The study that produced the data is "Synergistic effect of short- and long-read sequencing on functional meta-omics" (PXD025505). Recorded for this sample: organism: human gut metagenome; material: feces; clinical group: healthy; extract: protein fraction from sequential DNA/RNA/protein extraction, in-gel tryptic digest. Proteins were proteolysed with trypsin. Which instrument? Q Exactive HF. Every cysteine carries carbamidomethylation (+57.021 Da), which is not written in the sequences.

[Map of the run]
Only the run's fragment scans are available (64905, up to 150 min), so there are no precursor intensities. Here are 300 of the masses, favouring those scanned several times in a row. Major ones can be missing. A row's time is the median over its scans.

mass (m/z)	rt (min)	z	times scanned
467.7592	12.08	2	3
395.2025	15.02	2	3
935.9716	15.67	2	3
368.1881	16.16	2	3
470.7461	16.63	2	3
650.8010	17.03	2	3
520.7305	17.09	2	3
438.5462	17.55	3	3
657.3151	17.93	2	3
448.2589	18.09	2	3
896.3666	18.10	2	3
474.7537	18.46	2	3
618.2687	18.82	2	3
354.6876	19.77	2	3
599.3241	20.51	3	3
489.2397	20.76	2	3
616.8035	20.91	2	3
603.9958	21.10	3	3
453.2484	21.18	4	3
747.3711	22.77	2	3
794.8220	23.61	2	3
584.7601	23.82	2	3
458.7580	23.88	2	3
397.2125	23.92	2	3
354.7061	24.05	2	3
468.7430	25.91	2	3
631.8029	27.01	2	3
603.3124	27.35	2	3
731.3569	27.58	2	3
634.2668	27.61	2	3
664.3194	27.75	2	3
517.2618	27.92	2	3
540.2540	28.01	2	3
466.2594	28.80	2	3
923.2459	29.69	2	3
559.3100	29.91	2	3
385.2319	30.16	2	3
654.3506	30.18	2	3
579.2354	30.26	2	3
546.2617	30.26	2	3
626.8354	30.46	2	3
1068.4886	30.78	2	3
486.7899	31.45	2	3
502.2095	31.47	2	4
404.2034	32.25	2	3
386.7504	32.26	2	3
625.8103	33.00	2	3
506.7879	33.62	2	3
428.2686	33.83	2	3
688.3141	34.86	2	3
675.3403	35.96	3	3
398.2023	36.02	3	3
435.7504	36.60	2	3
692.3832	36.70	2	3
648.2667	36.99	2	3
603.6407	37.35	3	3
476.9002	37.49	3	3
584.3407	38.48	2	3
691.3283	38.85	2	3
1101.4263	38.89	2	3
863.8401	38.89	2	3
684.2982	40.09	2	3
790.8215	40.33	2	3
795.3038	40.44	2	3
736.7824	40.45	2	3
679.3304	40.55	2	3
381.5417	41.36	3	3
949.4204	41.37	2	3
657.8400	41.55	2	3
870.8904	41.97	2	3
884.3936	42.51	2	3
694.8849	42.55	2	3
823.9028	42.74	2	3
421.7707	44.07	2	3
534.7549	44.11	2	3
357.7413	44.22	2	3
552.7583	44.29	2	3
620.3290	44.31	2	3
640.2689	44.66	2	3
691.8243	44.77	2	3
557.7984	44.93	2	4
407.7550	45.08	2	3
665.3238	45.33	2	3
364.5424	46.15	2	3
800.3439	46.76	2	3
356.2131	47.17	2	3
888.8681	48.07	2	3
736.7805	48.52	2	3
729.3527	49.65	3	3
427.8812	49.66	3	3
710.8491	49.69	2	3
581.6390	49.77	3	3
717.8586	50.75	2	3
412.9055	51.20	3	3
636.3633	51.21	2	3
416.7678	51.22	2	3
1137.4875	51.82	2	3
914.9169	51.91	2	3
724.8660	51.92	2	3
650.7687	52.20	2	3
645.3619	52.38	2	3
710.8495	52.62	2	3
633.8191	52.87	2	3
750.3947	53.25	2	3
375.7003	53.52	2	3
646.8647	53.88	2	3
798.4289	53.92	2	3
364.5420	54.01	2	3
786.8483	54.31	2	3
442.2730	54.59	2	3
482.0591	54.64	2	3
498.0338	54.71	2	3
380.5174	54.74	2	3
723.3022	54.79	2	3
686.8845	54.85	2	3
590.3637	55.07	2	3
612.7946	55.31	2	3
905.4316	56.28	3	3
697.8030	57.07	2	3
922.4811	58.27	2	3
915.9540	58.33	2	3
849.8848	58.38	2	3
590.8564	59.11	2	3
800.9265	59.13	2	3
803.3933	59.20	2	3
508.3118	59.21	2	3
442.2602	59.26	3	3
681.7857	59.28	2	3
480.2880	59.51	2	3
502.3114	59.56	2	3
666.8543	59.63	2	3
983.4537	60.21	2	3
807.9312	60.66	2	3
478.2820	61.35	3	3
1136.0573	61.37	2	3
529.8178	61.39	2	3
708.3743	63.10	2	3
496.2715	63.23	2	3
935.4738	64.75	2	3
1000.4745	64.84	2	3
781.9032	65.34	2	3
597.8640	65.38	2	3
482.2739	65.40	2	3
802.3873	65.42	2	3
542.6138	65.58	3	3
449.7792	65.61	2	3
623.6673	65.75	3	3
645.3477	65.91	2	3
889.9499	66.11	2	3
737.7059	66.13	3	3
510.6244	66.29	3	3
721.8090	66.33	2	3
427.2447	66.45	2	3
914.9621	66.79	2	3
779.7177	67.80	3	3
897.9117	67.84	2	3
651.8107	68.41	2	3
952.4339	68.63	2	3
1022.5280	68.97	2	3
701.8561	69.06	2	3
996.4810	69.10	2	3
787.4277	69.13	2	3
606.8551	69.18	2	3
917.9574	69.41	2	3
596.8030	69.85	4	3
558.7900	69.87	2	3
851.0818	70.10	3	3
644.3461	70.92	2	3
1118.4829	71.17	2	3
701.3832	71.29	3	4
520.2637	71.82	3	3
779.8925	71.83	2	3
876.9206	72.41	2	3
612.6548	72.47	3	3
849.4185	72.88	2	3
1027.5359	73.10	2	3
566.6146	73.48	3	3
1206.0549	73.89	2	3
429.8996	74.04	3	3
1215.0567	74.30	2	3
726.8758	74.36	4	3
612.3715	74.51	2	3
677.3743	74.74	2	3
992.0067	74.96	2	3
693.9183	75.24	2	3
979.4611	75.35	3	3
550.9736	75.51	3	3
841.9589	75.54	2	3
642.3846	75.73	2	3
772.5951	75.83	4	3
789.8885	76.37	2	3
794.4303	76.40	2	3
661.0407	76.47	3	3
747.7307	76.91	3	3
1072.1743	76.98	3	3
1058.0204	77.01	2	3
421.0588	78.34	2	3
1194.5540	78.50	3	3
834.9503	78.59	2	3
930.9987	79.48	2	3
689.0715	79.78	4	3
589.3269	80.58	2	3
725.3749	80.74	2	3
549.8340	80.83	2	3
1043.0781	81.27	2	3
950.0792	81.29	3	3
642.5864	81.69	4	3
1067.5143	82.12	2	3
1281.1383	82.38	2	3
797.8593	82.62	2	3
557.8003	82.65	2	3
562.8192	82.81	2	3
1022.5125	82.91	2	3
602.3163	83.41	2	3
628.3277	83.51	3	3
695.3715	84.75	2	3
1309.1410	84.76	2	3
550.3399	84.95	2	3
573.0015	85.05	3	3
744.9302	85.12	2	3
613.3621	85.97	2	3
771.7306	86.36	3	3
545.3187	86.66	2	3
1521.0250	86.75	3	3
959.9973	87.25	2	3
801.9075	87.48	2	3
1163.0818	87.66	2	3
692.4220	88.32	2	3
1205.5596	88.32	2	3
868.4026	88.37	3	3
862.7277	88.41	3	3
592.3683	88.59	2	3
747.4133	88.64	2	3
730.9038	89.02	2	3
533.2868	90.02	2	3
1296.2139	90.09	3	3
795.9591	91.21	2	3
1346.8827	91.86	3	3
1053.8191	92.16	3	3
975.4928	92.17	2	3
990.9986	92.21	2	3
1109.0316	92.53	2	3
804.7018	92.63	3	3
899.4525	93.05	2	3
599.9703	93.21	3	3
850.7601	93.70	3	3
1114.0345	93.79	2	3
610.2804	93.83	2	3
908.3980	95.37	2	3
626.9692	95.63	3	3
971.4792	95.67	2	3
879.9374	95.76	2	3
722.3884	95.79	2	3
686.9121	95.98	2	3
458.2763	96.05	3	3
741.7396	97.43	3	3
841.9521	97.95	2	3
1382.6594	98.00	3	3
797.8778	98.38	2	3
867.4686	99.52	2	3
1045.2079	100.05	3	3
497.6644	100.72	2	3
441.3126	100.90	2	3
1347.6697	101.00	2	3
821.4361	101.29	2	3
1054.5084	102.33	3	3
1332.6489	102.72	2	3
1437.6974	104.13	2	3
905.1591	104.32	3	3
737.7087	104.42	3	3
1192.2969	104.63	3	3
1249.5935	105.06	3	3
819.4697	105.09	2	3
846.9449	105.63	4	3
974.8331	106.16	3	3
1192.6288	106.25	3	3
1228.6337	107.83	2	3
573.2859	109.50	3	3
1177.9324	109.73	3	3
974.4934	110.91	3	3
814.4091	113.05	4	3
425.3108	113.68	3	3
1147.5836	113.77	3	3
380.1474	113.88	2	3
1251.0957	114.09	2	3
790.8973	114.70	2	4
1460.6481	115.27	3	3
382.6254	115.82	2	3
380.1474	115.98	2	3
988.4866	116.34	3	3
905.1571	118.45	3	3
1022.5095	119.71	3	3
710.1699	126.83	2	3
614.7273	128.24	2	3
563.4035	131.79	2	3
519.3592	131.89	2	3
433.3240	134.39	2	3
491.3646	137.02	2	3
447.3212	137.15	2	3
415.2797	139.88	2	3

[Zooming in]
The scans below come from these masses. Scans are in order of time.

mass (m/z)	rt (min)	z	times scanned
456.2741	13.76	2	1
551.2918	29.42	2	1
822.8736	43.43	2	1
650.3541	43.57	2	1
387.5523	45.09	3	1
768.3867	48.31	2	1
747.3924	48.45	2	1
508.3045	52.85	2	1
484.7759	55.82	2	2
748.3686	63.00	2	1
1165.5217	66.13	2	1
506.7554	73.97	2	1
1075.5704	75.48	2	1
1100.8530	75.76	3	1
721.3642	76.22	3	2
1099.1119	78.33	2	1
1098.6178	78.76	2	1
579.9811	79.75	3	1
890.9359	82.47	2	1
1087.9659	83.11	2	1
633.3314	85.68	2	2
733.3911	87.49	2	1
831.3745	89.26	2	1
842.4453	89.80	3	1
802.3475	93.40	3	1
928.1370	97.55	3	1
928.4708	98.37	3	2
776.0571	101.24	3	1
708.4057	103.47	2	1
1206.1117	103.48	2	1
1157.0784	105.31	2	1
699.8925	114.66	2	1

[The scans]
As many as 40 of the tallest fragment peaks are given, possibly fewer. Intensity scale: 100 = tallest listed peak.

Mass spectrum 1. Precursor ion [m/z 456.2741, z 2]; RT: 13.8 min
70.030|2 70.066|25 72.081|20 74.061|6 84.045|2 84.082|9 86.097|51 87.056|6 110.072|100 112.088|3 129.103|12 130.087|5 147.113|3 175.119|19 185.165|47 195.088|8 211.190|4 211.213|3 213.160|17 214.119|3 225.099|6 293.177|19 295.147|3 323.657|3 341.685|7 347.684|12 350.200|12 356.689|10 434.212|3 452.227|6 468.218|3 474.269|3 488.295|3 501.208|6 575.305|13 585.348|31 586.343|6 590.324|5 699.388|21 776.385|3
Annotation: 175.119 -> y1 | 488.295 -> y4 | 585.348 -> y5 | 293.177 -> y5(2+) | 699.388 -> y6 | 350.200 -> y6(2+) | 213.160 -> b2 | 341.685 -> y6-NH3(2+) | 185.165 -> a2 | 214.119 -> int. VN | 70.066 -> Imm-P | 72.081 -> Imm-V | 84.082 -> Imm-K-NH3 | 86.097 -> Imm-L/I | 87.056 -> Imm-N | 112.088 -> Imm-R-NH3
Shortlist:
1. LVNPANKR (confidence 90%)

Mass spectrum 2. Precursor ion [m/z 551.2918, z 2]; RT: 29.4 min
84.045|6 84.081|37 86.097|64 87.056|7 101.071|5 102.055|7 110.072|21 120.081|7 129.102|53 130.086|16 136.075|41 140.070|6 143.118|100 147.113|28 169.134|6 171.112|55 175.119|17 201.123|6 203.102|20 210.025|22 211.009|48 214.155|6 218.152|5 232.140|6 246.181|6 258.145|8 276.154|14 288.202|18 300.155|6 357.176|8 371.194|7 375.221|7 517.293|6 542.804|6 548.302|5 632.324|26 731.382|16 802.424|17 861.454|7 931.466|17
Annotation: 147.113 -> y1 | 276.154 -> y2 | 375.221 -> y3 | 517.293 -> y5 | 632.324 -> y6 | 731.382 -> y7 | 802.424 -> y8 | 931.466 -> y9 | 171.112 -> b2 | 300.155 -> b3 | 371.194 -> b4 | 129.102 -> y1-H2O | 130.086 -> y1-NH3 | 258.145 -> y2-H2O | 143.118 -> a2 | 357.176 -> int. AVDA | 84.045 -> Imm-E-H2O | 84.081 -> Imm-K-NH3 | 102.055 -> Imm-E
Shortlist:
1. AVEAVDAAVEK (confidence 99%)

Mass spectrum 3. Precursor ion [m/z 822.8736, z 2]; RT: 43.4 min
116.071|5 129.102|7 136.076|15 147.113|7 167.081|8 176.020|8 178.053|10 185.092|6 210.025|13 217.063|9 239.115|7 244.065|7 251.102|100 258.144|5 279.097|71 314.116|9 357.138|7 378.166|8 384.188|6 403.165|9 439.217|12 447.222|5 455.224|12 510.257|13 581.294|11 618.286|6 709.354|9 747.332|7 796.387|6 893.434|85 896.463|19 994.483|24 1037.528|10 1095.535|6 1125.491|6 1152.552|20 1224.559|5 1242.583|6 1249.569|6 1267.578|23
Annotation: 147.113 -> y1 | 439.217 -> y3 | 510.257 -> y4 | 581.294 -> y5 | 709.354 -> y7 | 796.387 -> y8 | 893.434 -> y9 | 447.222 -> y9(2+) | 994.483 -> y10 | 1095.535 -> y11 | 1152.552 -> y12 | 1267.578 -> y13 | 279.097 -> b2 | 378.166 -> b3 | 129.102 -> y1-H2O | 258.144 -> y2-H2O | 1249.569 -> y13-H2O | 251.102 -> a2 | 167.081 -> int. PS-H2O | 185.092 -> int. PS | 384.188 -> int. PSGAA | 455.224 -> int. PSGAAA | 136.076 -> Imm-Y
Shortlist:
1. DYVDGTTPSGAAAYEK (confidence 99%)

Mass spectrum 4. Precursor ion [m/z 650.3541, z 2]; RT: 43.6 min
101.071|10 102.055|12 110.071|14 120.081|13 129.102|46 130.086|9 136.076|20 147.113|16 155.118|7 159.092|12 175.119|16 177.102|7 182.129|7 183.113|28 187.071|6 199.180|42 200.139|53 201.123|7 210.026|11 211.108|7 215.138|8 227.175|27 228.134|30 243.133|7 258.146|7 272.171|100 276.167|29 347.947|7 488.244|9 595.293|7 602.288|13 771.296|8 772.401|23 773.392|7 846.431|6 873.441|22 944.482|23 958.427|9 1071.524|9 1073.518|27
Annotation: 175.119 -> y1 | 276.167 -> y2 | 488.244 -> y4 | 602.288 -> y5 | 772.401 -> y7 | 873.441 -> y8 | 944.482 -> y9 | 1073.518 -> y10 | 227.175 -> b2 | 199.180 -> a2 | 102.055 -> Imm-E
Shortlist:
1. ILEATGINPDTR (confidence 90%)

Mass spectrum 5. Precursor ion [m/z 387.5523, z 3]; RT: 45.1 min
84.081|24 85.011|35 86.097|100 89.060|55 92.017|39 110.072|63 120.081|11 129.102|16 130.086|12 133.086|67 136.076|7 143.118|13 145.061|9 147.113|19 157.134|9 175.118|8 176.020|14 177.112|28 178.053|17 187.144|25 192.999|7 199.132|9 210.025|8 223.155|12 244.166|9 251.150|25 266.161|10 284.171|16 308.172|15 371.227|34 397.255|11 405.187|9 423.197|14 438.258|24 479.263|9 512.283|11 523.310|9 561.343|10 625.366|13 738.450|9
Annotation: 147.113 -> y1 | 284.171 -> y2 | 397.255 -> y3 | 199.132 -> y3(2+) | 512.283 -> y4 | 625.366 -> y5 | 738.450 -> y6 | 438.258 -> y7(2+) | 523.310 -> y9(2+) | 423.197 -> b4 | 129.102 -> y1-H2O | 130.086 -> y1-NH3 | 266.161 -> y2-H2O | 405.187 -> b4-H2O | 145.061 -> a2 | 308.172 -> int. GIH | 479.263 -> int. HIID | 84.081 -> Imm-K-NH3 | 86.097 -> Imm-L/I | 110.072 -> Imm-H
Shortlist:
1. N[+0.9840]GIHIIDLHK (confidence 99%)

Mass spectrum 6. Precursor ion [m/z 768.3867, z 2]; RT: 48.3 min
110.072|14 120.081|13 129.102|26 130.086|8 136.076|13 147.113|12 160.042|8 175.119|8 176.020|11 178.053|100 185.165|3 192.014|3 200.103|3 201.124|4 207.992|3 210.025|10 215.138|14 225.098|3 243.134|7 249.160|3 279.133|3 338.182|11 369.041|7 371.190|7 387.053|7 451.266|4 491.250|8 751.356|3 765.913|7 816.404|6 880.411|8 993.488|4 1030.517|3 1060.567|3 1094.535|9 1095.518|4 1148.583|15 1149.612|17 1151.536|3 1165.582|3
Annotation: 147.113 -> y1 | 491.250 -> y5 | 751.356 -> y7 | 880.411 -> y8 | 993.488 -> y9 | 1094.535 -> y10 | 1165.582 -> y11 | 243.134 -> b2 | 371.190 -> b3 | 129.102 -> y1-H2O | 130.086 -> y1-NH3 | 816.404 -> y8-CH4SO | 215.138 -> a2
Shortlist:
1. LEQATIEM[+15.9949]LGTADK (confidence 99%)

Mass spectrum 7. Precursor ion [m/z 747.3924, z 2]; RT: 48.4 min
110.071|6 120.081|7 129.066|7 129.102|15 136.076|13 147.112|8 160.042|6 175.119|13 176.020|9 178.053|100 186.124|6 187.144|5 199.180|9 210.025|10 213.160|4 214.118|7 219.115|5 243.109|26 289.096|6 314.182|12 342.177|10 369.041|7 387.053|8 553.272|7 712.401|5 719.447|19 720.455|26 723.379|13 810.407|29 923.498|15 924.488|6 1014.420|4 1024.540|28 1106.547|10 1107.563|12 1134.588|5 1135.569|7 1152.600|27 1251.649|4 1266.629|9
Annotation: 175.119 -> y1 | 553.272 -> y4 | 723.379 -> y6 | 810.407 -> y7 | 923.498 -> y8 | 1024.540 -> y9 | 1152.600 -> y10 | 129.066 -> b2 | 243.109 -> b3 | 342.177 -> b4 | 1134.588 -> y10-H2O | 1135.569 -> y10-NH3 | 924.488 -> b10-NH3 | 314.182 -> a4 | 136.076 -> Imm-Y
Shortlist:
1. GANVQTISGLNTYR (confidence 99%)

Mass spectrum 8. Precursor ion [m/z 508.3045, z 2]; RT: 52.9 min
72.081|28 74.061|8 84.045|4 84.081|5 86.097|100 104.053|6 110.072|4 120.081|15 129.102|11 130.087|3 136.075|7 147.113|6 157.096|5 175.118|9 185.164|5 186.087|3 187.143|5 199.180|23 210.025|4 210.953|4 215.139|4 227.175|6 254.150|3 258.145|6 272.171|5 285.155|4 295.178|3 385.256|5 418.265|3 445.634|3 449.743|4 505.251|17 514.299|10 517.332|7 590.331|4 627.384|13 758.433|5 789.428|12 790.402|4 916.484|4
Annotation: no ion series assigned
Shortlist: none found

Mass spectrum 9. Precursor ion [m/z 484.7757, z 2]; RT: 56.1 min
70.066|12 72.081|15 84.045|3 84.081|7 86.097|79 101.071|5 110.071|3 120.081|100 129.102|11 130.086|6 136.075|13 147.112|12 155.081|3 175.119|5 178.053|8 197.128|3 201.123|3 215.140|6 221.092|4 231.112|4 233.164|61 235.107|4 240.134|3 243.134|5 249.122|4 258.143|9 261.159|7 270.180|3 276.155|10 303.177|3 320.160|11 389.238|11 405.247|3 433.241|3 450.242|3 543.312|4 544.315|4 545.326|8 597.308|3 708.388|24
Annotation: 147.112 -> y1 | 276.155 -> y2 | 389.238 -> y3 | 545.326 -> y5 | 708.388 -> y6 | 261.159 -> b2 | 129.102 -> y1-H2O | 130.086 -> y1-NH3 | 258.143 -> y2-H2O | 233.164 -> a2 | 215.140 -> int. LE-CO | 221.092 -> int. YG | 243.134 -> int. LE | 270.180 -> int. GVL | 320.160 -> int. YGV | 433.241 -> int. IYGV | 72.081 -> Imm-V | 84.045 -> Imm-E-H2O | 84.081 -> Imm-K-NH3 | 86.097 -> Imm-L/I | 120.081 -> Imm-F | 136.075 -> Imm-Y
Shortlist:
1. FIYGVLEK (confidence 98%)

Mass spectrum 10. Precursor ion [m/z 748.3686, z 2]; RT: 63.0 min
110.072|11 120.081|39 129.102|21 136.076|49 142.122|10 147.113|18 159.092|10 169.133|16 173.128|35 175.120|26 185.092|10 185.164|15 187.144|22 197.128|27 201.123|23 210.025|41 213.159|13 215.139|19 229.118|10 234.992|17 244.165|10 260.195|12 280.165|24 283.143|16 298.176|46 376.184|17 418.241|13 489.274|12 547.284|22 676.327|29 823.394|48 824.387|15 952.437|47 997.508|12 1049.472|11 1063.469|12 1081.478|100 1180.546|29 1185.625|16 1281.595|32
Annotation: 175.120 -> y1 | 418.241 -> y4 | 547.284 -> y5 | 676.327 -> y6 | 823.394 -> y7 | 952.437 -> y8 | 1081.478 -> y9 | 1180.546 -> y10 | 1281.595 -> y11 | 215.139 -> b2 | 1063.469 -> y9-H2O | 197.128 -> b2-H2O | 298.176 -> b3-H2O | 187.144 -> a2 | 173.128 -> int. TV-CO | 201.123 -> int. TV | 229.118 -> int. VE | 120.081 -> Imm-F
Shortlist:
1. LTTVEEFEEATAR (confidence 99%)

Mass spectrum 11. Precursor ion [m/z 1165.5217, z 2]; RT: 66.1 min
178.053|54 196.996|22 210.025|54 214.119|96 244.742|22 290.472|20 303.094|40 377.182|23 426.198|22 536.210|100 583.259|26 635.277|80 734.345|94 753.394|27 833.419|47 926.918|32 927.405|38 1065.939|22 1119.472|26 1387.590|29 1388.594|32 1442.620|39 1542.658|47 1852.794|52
Annotation: 536.210 -> y4 | 635.277 -> y5 | 734.345 -> y6 | 833.419 -> y7 | 1542.658 -> y13 | 1852.794 -> y16 | 926.918 -> y16(2+) | 214.119 -> b2 | 377.182 -> b3 | 426.198 -> int. PNVD
Shortlist:
1. VNYTPNVDCGDYVVVVNCDK (confidence 90%)

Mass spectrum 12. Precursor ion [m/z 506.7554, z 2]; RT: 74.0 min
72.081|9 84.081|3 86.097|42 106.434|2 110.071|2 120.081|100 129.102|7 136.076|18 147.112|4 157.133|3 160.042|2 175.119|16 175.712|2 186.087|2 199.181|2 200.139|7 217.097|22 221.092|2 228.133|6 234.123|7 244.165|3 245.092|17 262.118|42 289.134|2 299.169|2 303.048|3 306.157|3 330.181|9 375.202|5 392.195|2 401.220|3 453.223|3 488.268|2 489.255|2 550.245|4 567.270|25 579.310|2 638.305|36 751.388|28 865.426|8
Annotation: 175.119 -> y1 | 306.157 -> y2 | 453.223 -> y3 | 567.270 -> y4 | 638.305 -> y5 | 751.388 -> y6 | 865.426 -> y7 | 262.118 -> b2 | 375.202 -> b3 | 289.134 -> y2-NH3 | 550.245 -> y4-NH3 | 245.092 -> b2-NH3 | 234.123 -> a2 | 186.087 -> int. AN | 200.139 -> int. NL-CO | 228.133 -> int. NL | 299.169 -> int. NLA | 86.097 -> Imm-L/I | 120.081 -> Imm-F
Shortlist:
1. FNLANFMR (confidence 99%)

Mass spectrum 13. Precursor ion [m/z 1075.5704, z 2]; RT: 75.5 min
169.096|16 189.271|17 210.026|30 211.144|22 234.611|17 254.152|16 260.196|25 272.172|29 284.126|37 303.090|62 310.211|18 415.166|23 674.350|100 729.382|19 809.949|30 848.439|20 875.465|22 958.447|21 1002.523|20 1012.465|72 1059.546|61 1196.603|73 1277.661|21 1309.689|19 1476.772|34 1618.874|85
Annotation: 260.196 -> y2 | 674.350 -> y6 | 1002.523 -> y10 | 1059.546 -> y11 | 1196.603 -> y12 | 1309.689 -> y13 | 1618.874 -> y16 | 809.949 -> y16(2+) | 875.465 -> y17(2+) | 1476.772 -> b15 | 254.152 -> b3-H2O | 169.096 -> int. PA | 211.144 -> int. PL | 310.211 -> int. PLV
Shortlist:
1. LTGEMPLVLHGGTGIPADMIK (confidence 90%)

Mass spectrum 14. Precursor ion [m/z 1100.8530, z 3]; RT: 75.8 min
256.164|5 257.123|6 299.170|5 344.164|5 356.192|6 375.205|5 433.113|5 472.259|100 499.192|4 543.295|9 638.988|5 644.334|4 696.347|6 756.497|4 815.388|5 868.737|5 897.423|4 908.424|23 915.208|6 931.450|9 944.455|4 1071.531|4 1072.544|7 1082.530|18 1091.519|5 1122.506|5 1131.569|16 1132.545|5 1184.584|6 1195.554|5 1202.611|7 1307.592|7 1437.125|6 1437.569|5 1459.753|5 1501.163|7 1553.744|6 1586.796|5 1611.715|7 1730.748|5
Annotation: 375.205 -> y3 | 472.259 -> y4 | 543.295 -> y5 | 931.450 -> y9 | 1131.569 -> y11 | 1202.611 -> y12 | 1307.592 -> y24(2+) | 299.170 -> b3 | 356.192 -> b4 | 1184.584 -> y12-H2O | 256.164 -> int. ALA | 257.123 -> int. AQG
Shortlist:
1. VAQGAMKIEQ[+0.9840]CPHMSDEALASLSEATAPPMK as its M+1 isotope (confidence 75%)
2. VAQGAMKIEQCPHMSDEALASLSEATAPPMK as its M+2 isotope (confidence 10%)

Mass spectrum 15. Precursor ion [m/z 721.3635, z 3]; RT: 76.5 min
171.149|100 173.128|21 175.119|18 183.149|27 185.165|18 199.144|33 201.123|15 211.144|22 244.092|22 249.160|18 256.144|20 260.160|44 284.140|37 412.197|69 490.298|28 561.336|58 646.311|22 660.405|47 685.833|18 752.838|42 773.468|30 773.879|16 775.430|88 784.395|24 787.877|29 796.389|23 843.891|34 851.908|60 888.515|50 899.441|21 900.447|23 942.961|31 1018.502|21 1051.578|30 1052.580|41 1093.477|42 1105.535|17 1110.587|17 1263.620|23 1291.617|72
Annotation: 260.160 -> y2 | 199.144 -> b2 | 784.395 -> b8 | 1018.502 -> b10 | 1105.535 -> b11 | 1291.617 -> b12 | 646.311 -> b12(2+) | 787.877 -> b14(2+) | 851.908 -> b15(2+) | 1263.620 -> y10-H2O | 685.833 -> b13-H2O(2+) | 899.441 -> b16-H2O(2+) | 942.961 -> b17-H2O(2+) | 171.149 -> a2 | 244.092 -> int. GGE | 412.197 -> int. PWQ
Shortlist:
1. VVGGEDARPHSWPWQISLQ (confidence 90%)

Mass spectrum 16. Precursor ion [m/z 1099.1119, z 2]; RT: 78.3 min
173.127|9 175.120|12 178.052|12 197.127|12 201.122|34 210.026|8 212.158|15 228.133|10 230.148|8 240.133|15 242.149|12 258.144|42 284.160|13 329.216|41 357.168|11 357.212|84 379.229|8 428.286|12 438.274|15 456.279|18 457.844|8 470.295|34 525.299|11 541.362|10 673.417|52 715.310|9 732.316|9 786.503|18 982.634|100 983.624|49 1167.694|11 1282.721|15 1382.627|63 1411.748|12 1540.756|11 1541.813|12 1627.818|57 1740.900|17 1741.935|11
Annotation: 673.417 -> y7 | 786.503 -> y8 | 982.634 -> y10 | 1167.694 -> y12 | 1282.721 -> y13 | 201.122 -> b2 | 258.144 -> b3 | 357.212 -> b4 | 456.279 -> b5 | 240.133 -> b3-H2O | 438.274 -> b5-H2O | 173.127 -> a2 | 230.148 -> a3 | 329.216 -> a4 | 428.286 -> a5 | 197.127 -> int. PV | 242.149 -> int. IGA | 525.299 -> int. PVIGAS
Shortlist:
1. VTGVVISEEDGQPVIGASVLVK as its M+1 isotope (confidence 90%)

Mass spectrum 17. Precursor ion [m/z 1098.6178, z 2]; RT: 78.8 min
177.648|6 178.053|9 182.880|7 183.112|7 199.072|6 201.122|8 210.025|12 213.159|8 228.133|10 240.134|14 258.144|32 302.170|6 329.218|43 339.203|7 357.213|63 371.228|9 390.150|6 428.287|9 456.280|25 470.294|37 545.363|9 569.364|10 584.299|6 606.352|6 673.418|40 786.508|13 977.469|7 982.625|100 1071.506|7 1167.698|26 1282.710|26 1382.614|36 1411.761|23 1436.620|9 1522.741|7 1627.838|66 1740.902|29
Annotation: 545.363 -> y5 | 673.418 -> y7 | 786.508 -> y8 | 982.625 -> y10 | 1167.698 -> y12 | 1411.761 -> y14 | 1627.838 -> y16 | 201.122 -> b2 | 258.144 -> b3 | 357.213 -> b4 | 456.280 -> b5 | 569.364 -> b6 | 183.112 -> b2-H2O | 240.134 -> b3-H2O | 339.203 -> b4-H2O | 329.218 -> a4 | 428.287 -> a5 | 213.159 -> int. VI | 371.228 -> int. ASVL
Shortlist:
1. VTGVVISEEDGQPVIGASVLVK (confidence 90%)

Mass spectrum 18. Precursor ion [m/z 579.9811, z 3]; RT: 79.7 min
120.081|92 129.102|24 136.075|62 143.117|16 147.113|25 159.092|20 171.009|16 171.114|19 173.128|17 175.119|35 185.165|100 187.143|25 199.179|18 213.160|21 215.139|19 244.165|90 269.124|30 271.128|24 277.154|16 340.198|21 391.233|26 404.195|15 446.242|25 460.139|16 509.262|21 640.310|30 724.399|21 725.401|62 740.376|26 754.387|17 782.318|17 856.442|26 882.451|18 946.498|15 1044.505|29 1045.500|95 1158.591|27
Annotation: 175.119 -> y1 | 404.195 -> y3 | 271.128 -> y4(2+) | 640.310 -> y5 | 882.451 -> y7 | 1045.500 -> y8 | 1158.591 -> y9 | 509.262 -> y13(3+) | 213.160 -> b2 | 754.387 -> y13-H2O(2+) | 185.165 -> a2 | 269.124 -> int. PGN | 136.075 -> Imm-Y
Shortlist:
1. VLPGNVIYELVHNDR (confidence 99%)

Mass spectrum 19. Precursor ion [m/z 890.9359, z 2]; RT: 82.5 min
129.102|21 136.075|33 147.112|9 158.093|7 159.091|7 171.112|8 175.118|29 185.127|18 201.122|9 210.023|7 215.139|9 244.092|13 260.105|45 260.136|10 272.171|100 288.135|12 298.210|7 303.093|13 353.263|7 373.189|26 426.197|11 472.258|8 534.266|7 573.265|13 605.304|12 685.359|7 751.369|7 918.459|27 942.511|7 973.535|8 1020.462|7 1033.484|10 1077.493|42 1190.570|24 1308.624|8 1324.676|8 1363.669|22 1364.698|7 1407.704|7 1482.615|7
Annotation: 175.118 -> y1 | 272.171 -> y2 | 918.459 -> y8 | 1033.484 -> y9 | 1308.624 -> y11 | 260.105 -> b2 | 373.189 -> b3 | 472.258 -> b4 | 158.093 -> y1-NH3 | 201.122 -> int. SL | 244.092 -> int. QD | 136.075 -> Imm-Y
Shortlist:
1. MQIVFQDPYASLDPR as its M+1 isotope (confidence 95%)
2. NGAFSLIGGGDSVACINK as its M+1 isotope (confidence 5%)

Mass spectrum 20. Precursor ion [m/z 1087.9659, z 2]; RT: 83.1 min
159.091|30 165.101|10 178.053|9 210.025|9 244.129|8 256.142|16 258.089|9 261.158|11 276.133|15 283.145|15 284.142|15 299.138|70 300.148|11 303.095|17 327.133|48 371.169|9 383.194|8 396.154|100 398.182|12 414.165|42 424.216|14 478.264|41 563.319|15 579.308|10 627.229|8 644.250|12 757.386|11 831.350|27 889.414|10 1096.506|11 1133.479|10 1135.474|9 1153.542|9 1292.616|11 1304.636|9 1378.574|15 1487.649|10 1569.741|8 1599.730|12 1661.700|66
Annotation: 261.158 -> y2 | 424.216 -> y3 | 757.386 -> y6 | 1133.479 -> y9 | 1378.574 -> y11 | 1661.700 -> y13 | 831.350 -> y13(2+) | 327.133 -> b2 | 414.165 -> b3 | 244.129 -> y2-NH3 | 396.154 -> b3-H2O | 299.138 -> a2 | 398.182 -> int. PWN | 644.250 -> int. PWNMD | 159.091 -> Imm-W
Shortlist:
1. YYSVPWNMDCTGLYYNK as its M+1 isotope (confidence 99%)

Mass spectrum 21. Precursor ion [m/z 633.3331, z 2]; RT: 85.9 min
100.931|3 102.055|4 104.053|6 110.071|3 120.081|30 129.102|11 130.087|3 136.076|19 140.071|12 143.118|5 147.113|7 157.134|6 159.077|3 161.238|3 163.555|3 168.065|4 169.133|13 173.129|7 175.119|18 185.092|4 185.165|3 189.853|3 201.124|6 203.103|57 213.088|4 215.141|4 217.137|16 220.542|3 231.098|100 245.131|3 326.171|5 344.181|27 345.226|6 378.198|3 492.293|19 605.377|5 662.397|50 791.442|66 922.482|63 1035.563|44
Annotation: 175.119 -> y1 | 345.226 -> y3 | 492.293 -> y4 | 605.377 -> y5 | 662.397 -> y6 | 791.442 -> y7 | 922.482 -> y8 | 1035.563 -> y9 | 231.098 -> b2 | 344.181 -> b3 | 213.088 -> b2-H2O | 326.171 -> b3-H2O | 203.103 -> a2 | 217.137 -> int. LM-CO | 245.131 -> int. LM | 102.055 -> Imm-E | 104.053 -> Imm-M | 120.081 -> Imm-F
Shortlist:
1. TELMEGIFGLR (confidence 99%)

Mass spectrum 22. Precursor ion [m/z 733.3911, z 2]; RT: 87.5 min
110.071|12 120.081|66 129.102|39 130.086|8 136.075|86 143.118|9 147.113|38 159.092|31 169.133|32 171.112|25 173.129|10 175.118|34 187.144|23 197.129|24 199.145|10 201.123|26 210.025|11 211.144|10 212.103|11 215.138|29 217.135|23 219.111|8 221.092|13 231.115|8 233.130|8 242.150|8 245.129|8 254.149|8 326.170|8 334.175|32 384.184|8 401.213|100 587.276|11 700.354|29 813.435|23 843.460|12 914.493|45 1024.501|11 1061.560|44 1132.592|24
Annotation: 175.118 -> y1 | 401.213 -> y3 | 587.276 -> y5 | 700.354 -> y6 | 914.493 -> y8 | 1061.560 -> y9 | 1132.592 -> y10 | 221.092 -> b2 | 334.175 -> b3 | 384.184 -> y3-NH3 | 143.118 -> int. GL-CO | 171.112 -> int. GL | 187.144 -> int. TL-CO | 197.129 -> int. TL-H2O | 215.138 -> int. TL | 219.111 -> int. AF | 242.150 -> int. GLA | 120.081 -> Imm-F | 136.075 -> Imm-Y
Shortlist:
1. YGLAFTLLADPER (confidence 99%)

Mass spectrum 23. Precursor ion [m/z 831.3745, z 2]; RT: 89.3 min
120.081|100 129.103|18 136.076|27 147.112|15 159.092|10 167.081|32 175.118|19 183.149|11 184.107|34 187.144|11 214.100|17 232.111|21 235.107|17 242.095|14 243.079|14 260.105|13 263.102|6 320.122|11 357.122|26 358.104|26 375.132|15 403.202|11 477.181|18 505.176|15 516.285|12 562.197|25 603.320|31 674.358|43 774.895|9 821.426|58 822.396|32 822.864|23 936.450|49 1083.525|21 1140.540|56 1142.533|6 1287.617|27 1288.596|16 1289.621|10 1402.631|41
Annotation: 175.118 -> y1 | 403.202 -> y3 | 516.285 -> y4 | 603.320 -> y5 | 674.358 -> y6 | 821.426 -> y7 | 936.450 -> y8 | 1083.525 -> y9 | 1140.540 -> y10 | 1287.617 -> y11 | 1402.631 -> y12 | 260.105 -> b2 | 375.132 -> b3 | 242.095 -> b2-H2O | 243.079 -> b2-NH3 | 357.122 -> b3-H2O | 358.104 -> b3-NH3 | 505.176 -> b4-NH3 | 562.197 -> b5-NH3 | 232.111 -> a2 | 822.864 -> prec-NH3(2+) | 235.107 -> int. DF-CO | 263.102 -> int. DF | 320.122 -> int. DFG | 120.081 -> Imm-F
Shortlist:
1. QMDFGFDFASLNNR (confidence 99%)

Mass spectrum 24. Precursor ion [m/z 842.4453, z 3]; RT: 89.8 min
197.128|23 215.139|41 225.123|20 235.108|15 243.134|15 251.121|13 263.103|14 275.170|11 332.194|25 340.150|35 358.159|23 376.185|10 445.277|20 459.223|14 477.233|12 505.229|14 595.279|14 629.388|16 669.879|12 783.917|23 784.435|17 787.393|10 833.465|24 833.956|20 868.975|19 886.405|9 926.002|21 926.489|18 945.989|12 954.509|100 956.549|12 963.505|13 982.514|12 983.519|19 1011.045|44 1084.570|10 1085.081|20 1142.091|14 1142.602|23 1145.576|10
Annotation: 275.170 -> y3 | 332.194 -> y4 | 445.277 -> y5 | 629.388 -> y7 | 956.549 -> y10 | 669.879 -> y13(2+) | 783.917 -> y15(2+) | 833.465 -> y16(2+) | 868.975 -> y17(2+) | 926.002 -> y18(2+) | 954.509 -> y19(2+) | 1011.045 -> y20(2+) | 1084.570 -> y21(2+) | 1142.091 -> y22(2+) | 243.134 -> b2 | 358.159 -> b3 | 505.229 -> b4 | 945.989 -> y19-NH3(2+) | 225.123 -> b2-H2O | 340.150 -> b3-H2O | 1145.576 -> b22-H2O(2+) | 215.139 -> a2 | 477.233 -> a4 | 235.108 -> int. DF-CO | 263.103 -> int. DF | 376.185 -> int. IDF | 1085.081 -> y21(2+)+i | 1142.602 -> y22(2+)+i
Shortlist:
1. EIDFLGNAVNNPERPMVAILGGAK (confidence 99%)

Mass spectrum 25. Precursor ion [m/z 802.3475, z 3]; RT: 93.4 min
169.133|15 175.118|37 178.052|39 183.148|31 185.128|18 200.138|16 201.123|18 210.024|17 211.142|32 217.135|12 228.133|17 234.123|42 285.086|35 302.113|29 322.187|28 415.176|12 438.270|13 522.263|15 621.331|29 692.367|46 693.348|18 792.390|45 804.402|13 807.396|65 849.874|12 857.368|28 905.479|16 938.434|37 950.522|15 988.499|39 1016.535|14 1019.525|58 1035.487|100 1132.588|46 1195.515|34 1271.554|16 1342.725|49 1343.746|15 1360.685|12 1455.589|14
Annotation: 175.118 -> y1 | 322.187 -> y2 | 522.263 -> y4 | 621.331 -> y5 | 692.367 -> y6 | 807.396 -> y7 | 938.434 -> y8 | 1035.487 -> y9 | 1195.515 -> y10 | 1455.589 -> y12 | 302.113 -> b2
Shortlist:
1. WDYEDLKEMCPMDAVAEFR (confidence 99%)

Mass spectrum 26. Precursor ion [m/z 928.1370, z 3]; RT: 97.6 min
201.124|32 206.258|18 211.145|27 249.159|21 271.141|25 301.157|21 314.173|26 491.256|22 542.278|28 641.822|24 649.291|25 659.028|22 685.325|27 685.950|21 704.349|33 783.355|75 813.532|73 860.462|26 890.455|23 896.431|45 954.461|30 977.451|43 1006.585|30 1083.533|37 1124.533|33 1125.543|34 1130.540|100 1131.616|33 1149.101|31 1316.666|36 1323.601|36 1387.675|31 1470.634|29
Annotation: 783.355 -> y7 | 896.431 -> y8 | 1130.540 -> y10 | 1387.675 -> y13 | 685.325 -> b6 | 1083.533 -> b10 | 542.278 -> b10(2+) | 641.822 -> b12(2+) | 271.141 -> int. AAQ
Shortlist:
1. EANKQNEVVAAQLASVFSLSAEDFSK (confidence 90%)

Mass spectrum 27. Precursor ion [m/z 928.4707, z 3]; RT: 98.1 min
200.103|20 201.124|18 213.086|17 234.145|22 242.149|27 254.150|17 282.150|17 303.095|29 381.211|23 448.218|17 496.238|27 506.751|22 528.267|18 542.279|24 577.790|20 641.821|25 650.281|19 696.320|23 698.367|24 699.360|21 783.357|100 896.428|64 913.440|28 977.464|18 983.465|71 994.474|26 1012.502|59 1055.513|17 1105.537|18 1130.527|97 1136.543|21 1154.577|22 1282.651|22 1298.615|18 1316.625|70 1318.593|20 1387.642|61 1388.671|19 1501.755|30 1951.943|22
Annotation: 234.145 -> y2 | 381.211 -> y3 | 496.238 -> y4 | 696.320 -> y6 | 783.357 -> y7 | 896.428 -> y8 | 983.465 -> y9 | 1130.527 -> y10 | 1316.625 -> y12 | 913.440 -> b8 | 1012.502 -> b9 | 506.751 -> b9(2+) | 542.279 -> b10(2+) | 1154.577 -> b11 | 577.790 -> b11(2+) | 1282.651 -> b12 | 641.821 -> b12(2+) | 698.367 -> b13(2+) | 1298.615 -> y12-H2O | 448.218 -> b8-H2O(2+) | 200.103 -> int. AQ | 201.124 -> int. SL | 242.149 -> int. QL
Shortlist:
1. EANKQNEVVAAQLASVFSLSAEDFSK as its M+1 isotope (confidence 99%)

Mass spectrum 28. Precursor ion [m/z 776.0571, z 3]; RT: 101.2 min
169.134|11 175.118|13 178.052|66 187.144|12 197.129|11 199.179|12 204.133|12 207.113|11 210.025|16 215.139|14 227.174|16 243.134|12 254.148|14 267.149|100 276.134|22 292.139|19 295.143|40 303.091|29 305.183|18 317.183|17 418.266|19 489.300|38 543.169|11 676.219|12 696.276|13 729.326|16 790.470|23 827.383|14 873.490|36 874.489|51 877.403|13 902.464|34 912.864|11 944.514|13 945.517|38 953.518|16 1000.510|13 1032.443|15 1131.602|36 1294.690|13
Annotation: 204.133 -> y2 | 305.183 -> y3 | 418.266 -> y4 | 489.300 -> y5 | 790.470 -> y8 | 953.518 -> y9 | 1294.690 -> y12 | 902.464 -> y17(2+) | 295.143 -> b2 | 1032.443 -> b9 | 267.149 -> a2 | 292.139 -> int. PGH
Shortlist:
1. FFLDPGHMSPMLYSTLALTGK (confidence 90%)

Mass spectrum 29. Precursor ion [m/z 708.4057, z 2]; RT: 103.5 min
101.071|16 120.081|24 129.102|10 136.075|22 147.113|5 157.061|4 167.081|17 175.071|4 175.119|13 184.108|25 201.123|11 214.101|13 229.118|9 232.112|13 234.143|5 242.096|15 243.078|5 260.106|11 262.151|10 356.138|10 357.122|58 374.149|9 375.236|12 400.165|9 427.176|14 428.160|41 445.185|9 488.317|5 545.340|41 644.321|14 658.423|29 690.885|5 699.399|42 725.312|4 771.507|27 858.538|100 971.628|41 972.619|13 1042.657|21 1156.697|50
Annotation: 175.119 -> y1 | 262.151 -> y2 | 375.236 -> y3 | 488.317 -> y4 | 545.340 -> y5 | 658.423 -> y6 | 771.507 -> y7 | 858.538 -> y8 | 971.628 -> y9 | 1042.657 -> y10 | 1156.697 -> y11 | 260.106 -> b2 | 374.149 -> b3 | 445.185 -> b4 | 242.096 -> b2-H2O | 243.078 -> b2-NH3 | 356.138 -> b3-H2O | 357.122 -> b3-NH3 | 427.176 -> b4-H2O | 428.160 -> b4-NH3 | 101.071 -> a1 | 232.112 -> a2 | 699.399 -> prec-H2O(2+) | 201.123 -> int. LS
Shortlist:
1. QMNALSLLGLLSR (confidence 99%)

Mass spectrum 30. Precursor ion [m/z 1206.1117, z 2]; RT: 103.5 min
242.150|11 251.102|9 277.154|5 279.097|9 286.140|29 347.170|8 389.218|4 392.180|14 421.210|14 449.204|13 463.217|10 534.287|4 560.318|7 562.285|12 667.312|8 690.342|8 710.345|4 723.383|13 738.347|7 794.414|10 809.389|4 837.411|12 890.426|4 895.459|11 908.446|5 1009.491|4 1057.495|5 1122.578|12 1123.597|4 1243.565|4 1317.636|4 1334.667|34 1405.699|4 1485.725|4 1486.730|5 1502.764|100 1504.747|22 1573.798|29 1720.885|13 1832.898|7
Annotation: 560.318 -> y4 | 723.383 -> y5 | 794.414 -> y6 | 895.459 -> y7 | 1009.491 -> y8 | 1122.578 -> y9 | 1334.667 -> y11 | 1405.699 -> y12 | 1502.764 -> y13 | 1573.798 -> y14 | 1720.885 -> y15 | 286.140 -> b3 | 449.204 -> b4 | 562.285 -> b5 | 690.342 -> b6 | 837.411 -> b7 | 908.446 -> b8 | 1317.636 -> y11-NH3 | 1485.725 -> y13-NH3 | 890.426 -> b8-H2O | 1832.898 -> b17-H2O | 421.210 -> a4 | 534.287 -> a5 | 242.150 -> int. LQ | 251.102 -> int. DY-CO | 277.154 -> int. YL | 279.097 -> int. DY | 347.170 -> int. QFA | 389.218 -> int. LQF | 392.180 -> int. DYL | 1486.730 -> y13-NH3+i
Shortlist:
1. AVDYLQFAPAPDLNTAYNWLK as its M+1 isotope (confidence 99%)

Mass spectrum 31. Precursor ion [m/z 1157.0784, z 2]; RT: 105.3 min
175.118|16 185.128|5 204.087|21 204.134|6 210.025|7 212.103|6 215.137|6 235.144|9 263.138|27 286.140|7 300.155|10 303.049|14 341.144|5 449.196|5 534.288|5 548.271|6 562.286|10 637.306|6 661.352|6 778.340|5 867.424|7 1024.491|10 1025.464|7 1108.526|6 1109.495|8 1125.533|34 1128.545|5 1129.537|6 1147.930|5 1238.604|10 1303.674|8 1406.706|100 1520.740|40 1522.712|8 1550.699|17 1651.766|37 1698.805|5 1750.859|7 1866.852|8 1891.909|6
Annotation: 175.118 -> y1 | 637.306 -> y4 | 1024.491 -> y8 | 1125.533 -> y9 | 1238.604 -> y10 | 1406.706 -> y12 | 1520.740 -> y13 | 1651.766 -> y14 | 1750.859 -> y15 | 263.138 -> b2 | 562.286 -> b5 | 661.352 -> b6 | 867.424 -> y15-NH3(2+) | 235.144 -> a2 | 534.288 -> a5 | 185.128 -> int. LA | 212.103 -> int. NP | 215.137 -> int. IT | 286.140 -> int. ADV | 300.155 -> int. LAD
Shortlist:
1. YVLADVMNPAITSATQWFER as its M+1 isotope (confidence 99%)

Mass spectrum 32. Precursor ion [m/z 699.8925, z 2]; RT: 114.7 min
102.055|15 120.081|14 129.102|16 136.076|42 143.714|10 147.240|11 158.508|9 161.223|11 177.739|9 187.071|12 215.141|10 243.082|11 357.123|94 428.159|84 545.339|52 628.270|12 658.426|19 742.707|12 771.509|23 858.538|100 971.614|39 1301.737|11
Relative to scan 29, the neutral mass is about 17.03 Da lighter. The peaks in common include scan 29's y5, y6, y7, y8 and y9. Shifted by that mass: that scan's b2 to 243.082, b3 to 357.123, b4 to 428.159.
Annotation: 545.339 -> y5 | 658.426 -> y6 | 771.509 -> y7 | 858.538 -> y8 | 971.614 -> y9 | 243.082 -> b2 | 357.123 -> b3 | 428.159 -> b4 | 628.270 -> b6
Shortlist:
1. [-17.0265]-QMNALSLLGLLSR (confidence 99%)

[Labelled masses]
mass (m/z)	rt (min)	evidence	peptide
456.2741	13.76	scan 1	LVNPANKR
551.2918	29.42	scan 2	AVEAVDAAVEK
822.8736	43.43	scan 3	DYVDGTTPSGAAAYEK
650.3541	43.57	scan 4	ILEATGINPDTR
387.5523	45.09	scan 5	N[+0.9840]GIHIIDLHK
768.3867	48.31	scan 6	LEQATIEM[+15.9949]LGTADK
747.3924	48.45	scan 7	GANVQTISGLNTYR
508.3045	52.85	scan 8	unknown
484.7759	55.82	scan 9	FIYGVLEK
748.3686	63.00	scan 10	LTTVEEFEEATAR
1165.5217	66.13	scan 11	VNYTPNVDCGDYVVVVNCDK
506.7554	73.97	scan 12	FNLANFMR
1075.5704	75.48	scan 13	LTGEMPLVLHGGTGIPADMIK
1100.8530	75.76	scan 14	VAQGAMKIEQ[+0.9840]CPHMSDEALASLSEATAPPMK as its M+1 isotope (uncertain)
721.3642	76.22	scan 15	VVGGEDARPHSWPWQISLQ
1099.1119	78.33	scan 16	VTGVVISEEDGQPVIGASVLVK as its M+1 isotope
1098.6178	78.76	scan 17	VTGVVISEEDGQPVIGASVLVK
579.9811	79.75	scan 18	VLPGNVIYELVHNDR
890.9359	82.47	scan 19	MQIVFQDPYASLDPR as its M+1 isotope
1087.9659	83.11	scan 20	YYSVPWNMDCTGLYYNK as its M+1 isotope
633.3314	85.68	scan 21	TELMEGIFGLR
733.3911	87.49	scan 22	YGLAFTLLADPER
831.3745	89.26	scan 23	QMDFGFDFASLNNR
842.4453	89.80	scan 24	EIDFLGNAVNNPERPMVAILGGAK
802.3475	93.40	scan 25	WDYEDLKEMCPMDAVAEFR
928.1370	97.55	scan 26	EANKQNEVVAAQLASVFSLSAEDFSK
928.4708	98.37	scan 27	EANKQNEVVAAQLASVFSLSAEDFSK as its M+1 isotope
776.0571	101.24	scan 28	FFLDPGHMSPMLYSTLALTGK
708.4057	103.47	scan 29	QMNALSLLGLLSR
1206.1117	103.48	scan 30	AVDYLQFAPAPDLNTAYNWLK as its M+1 isotope
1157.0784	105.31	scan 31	YVLADVMNPAITSATQWFER as its M+1 isotope
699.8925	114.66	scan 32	[-17.0265]-QMNALSLLGLLSR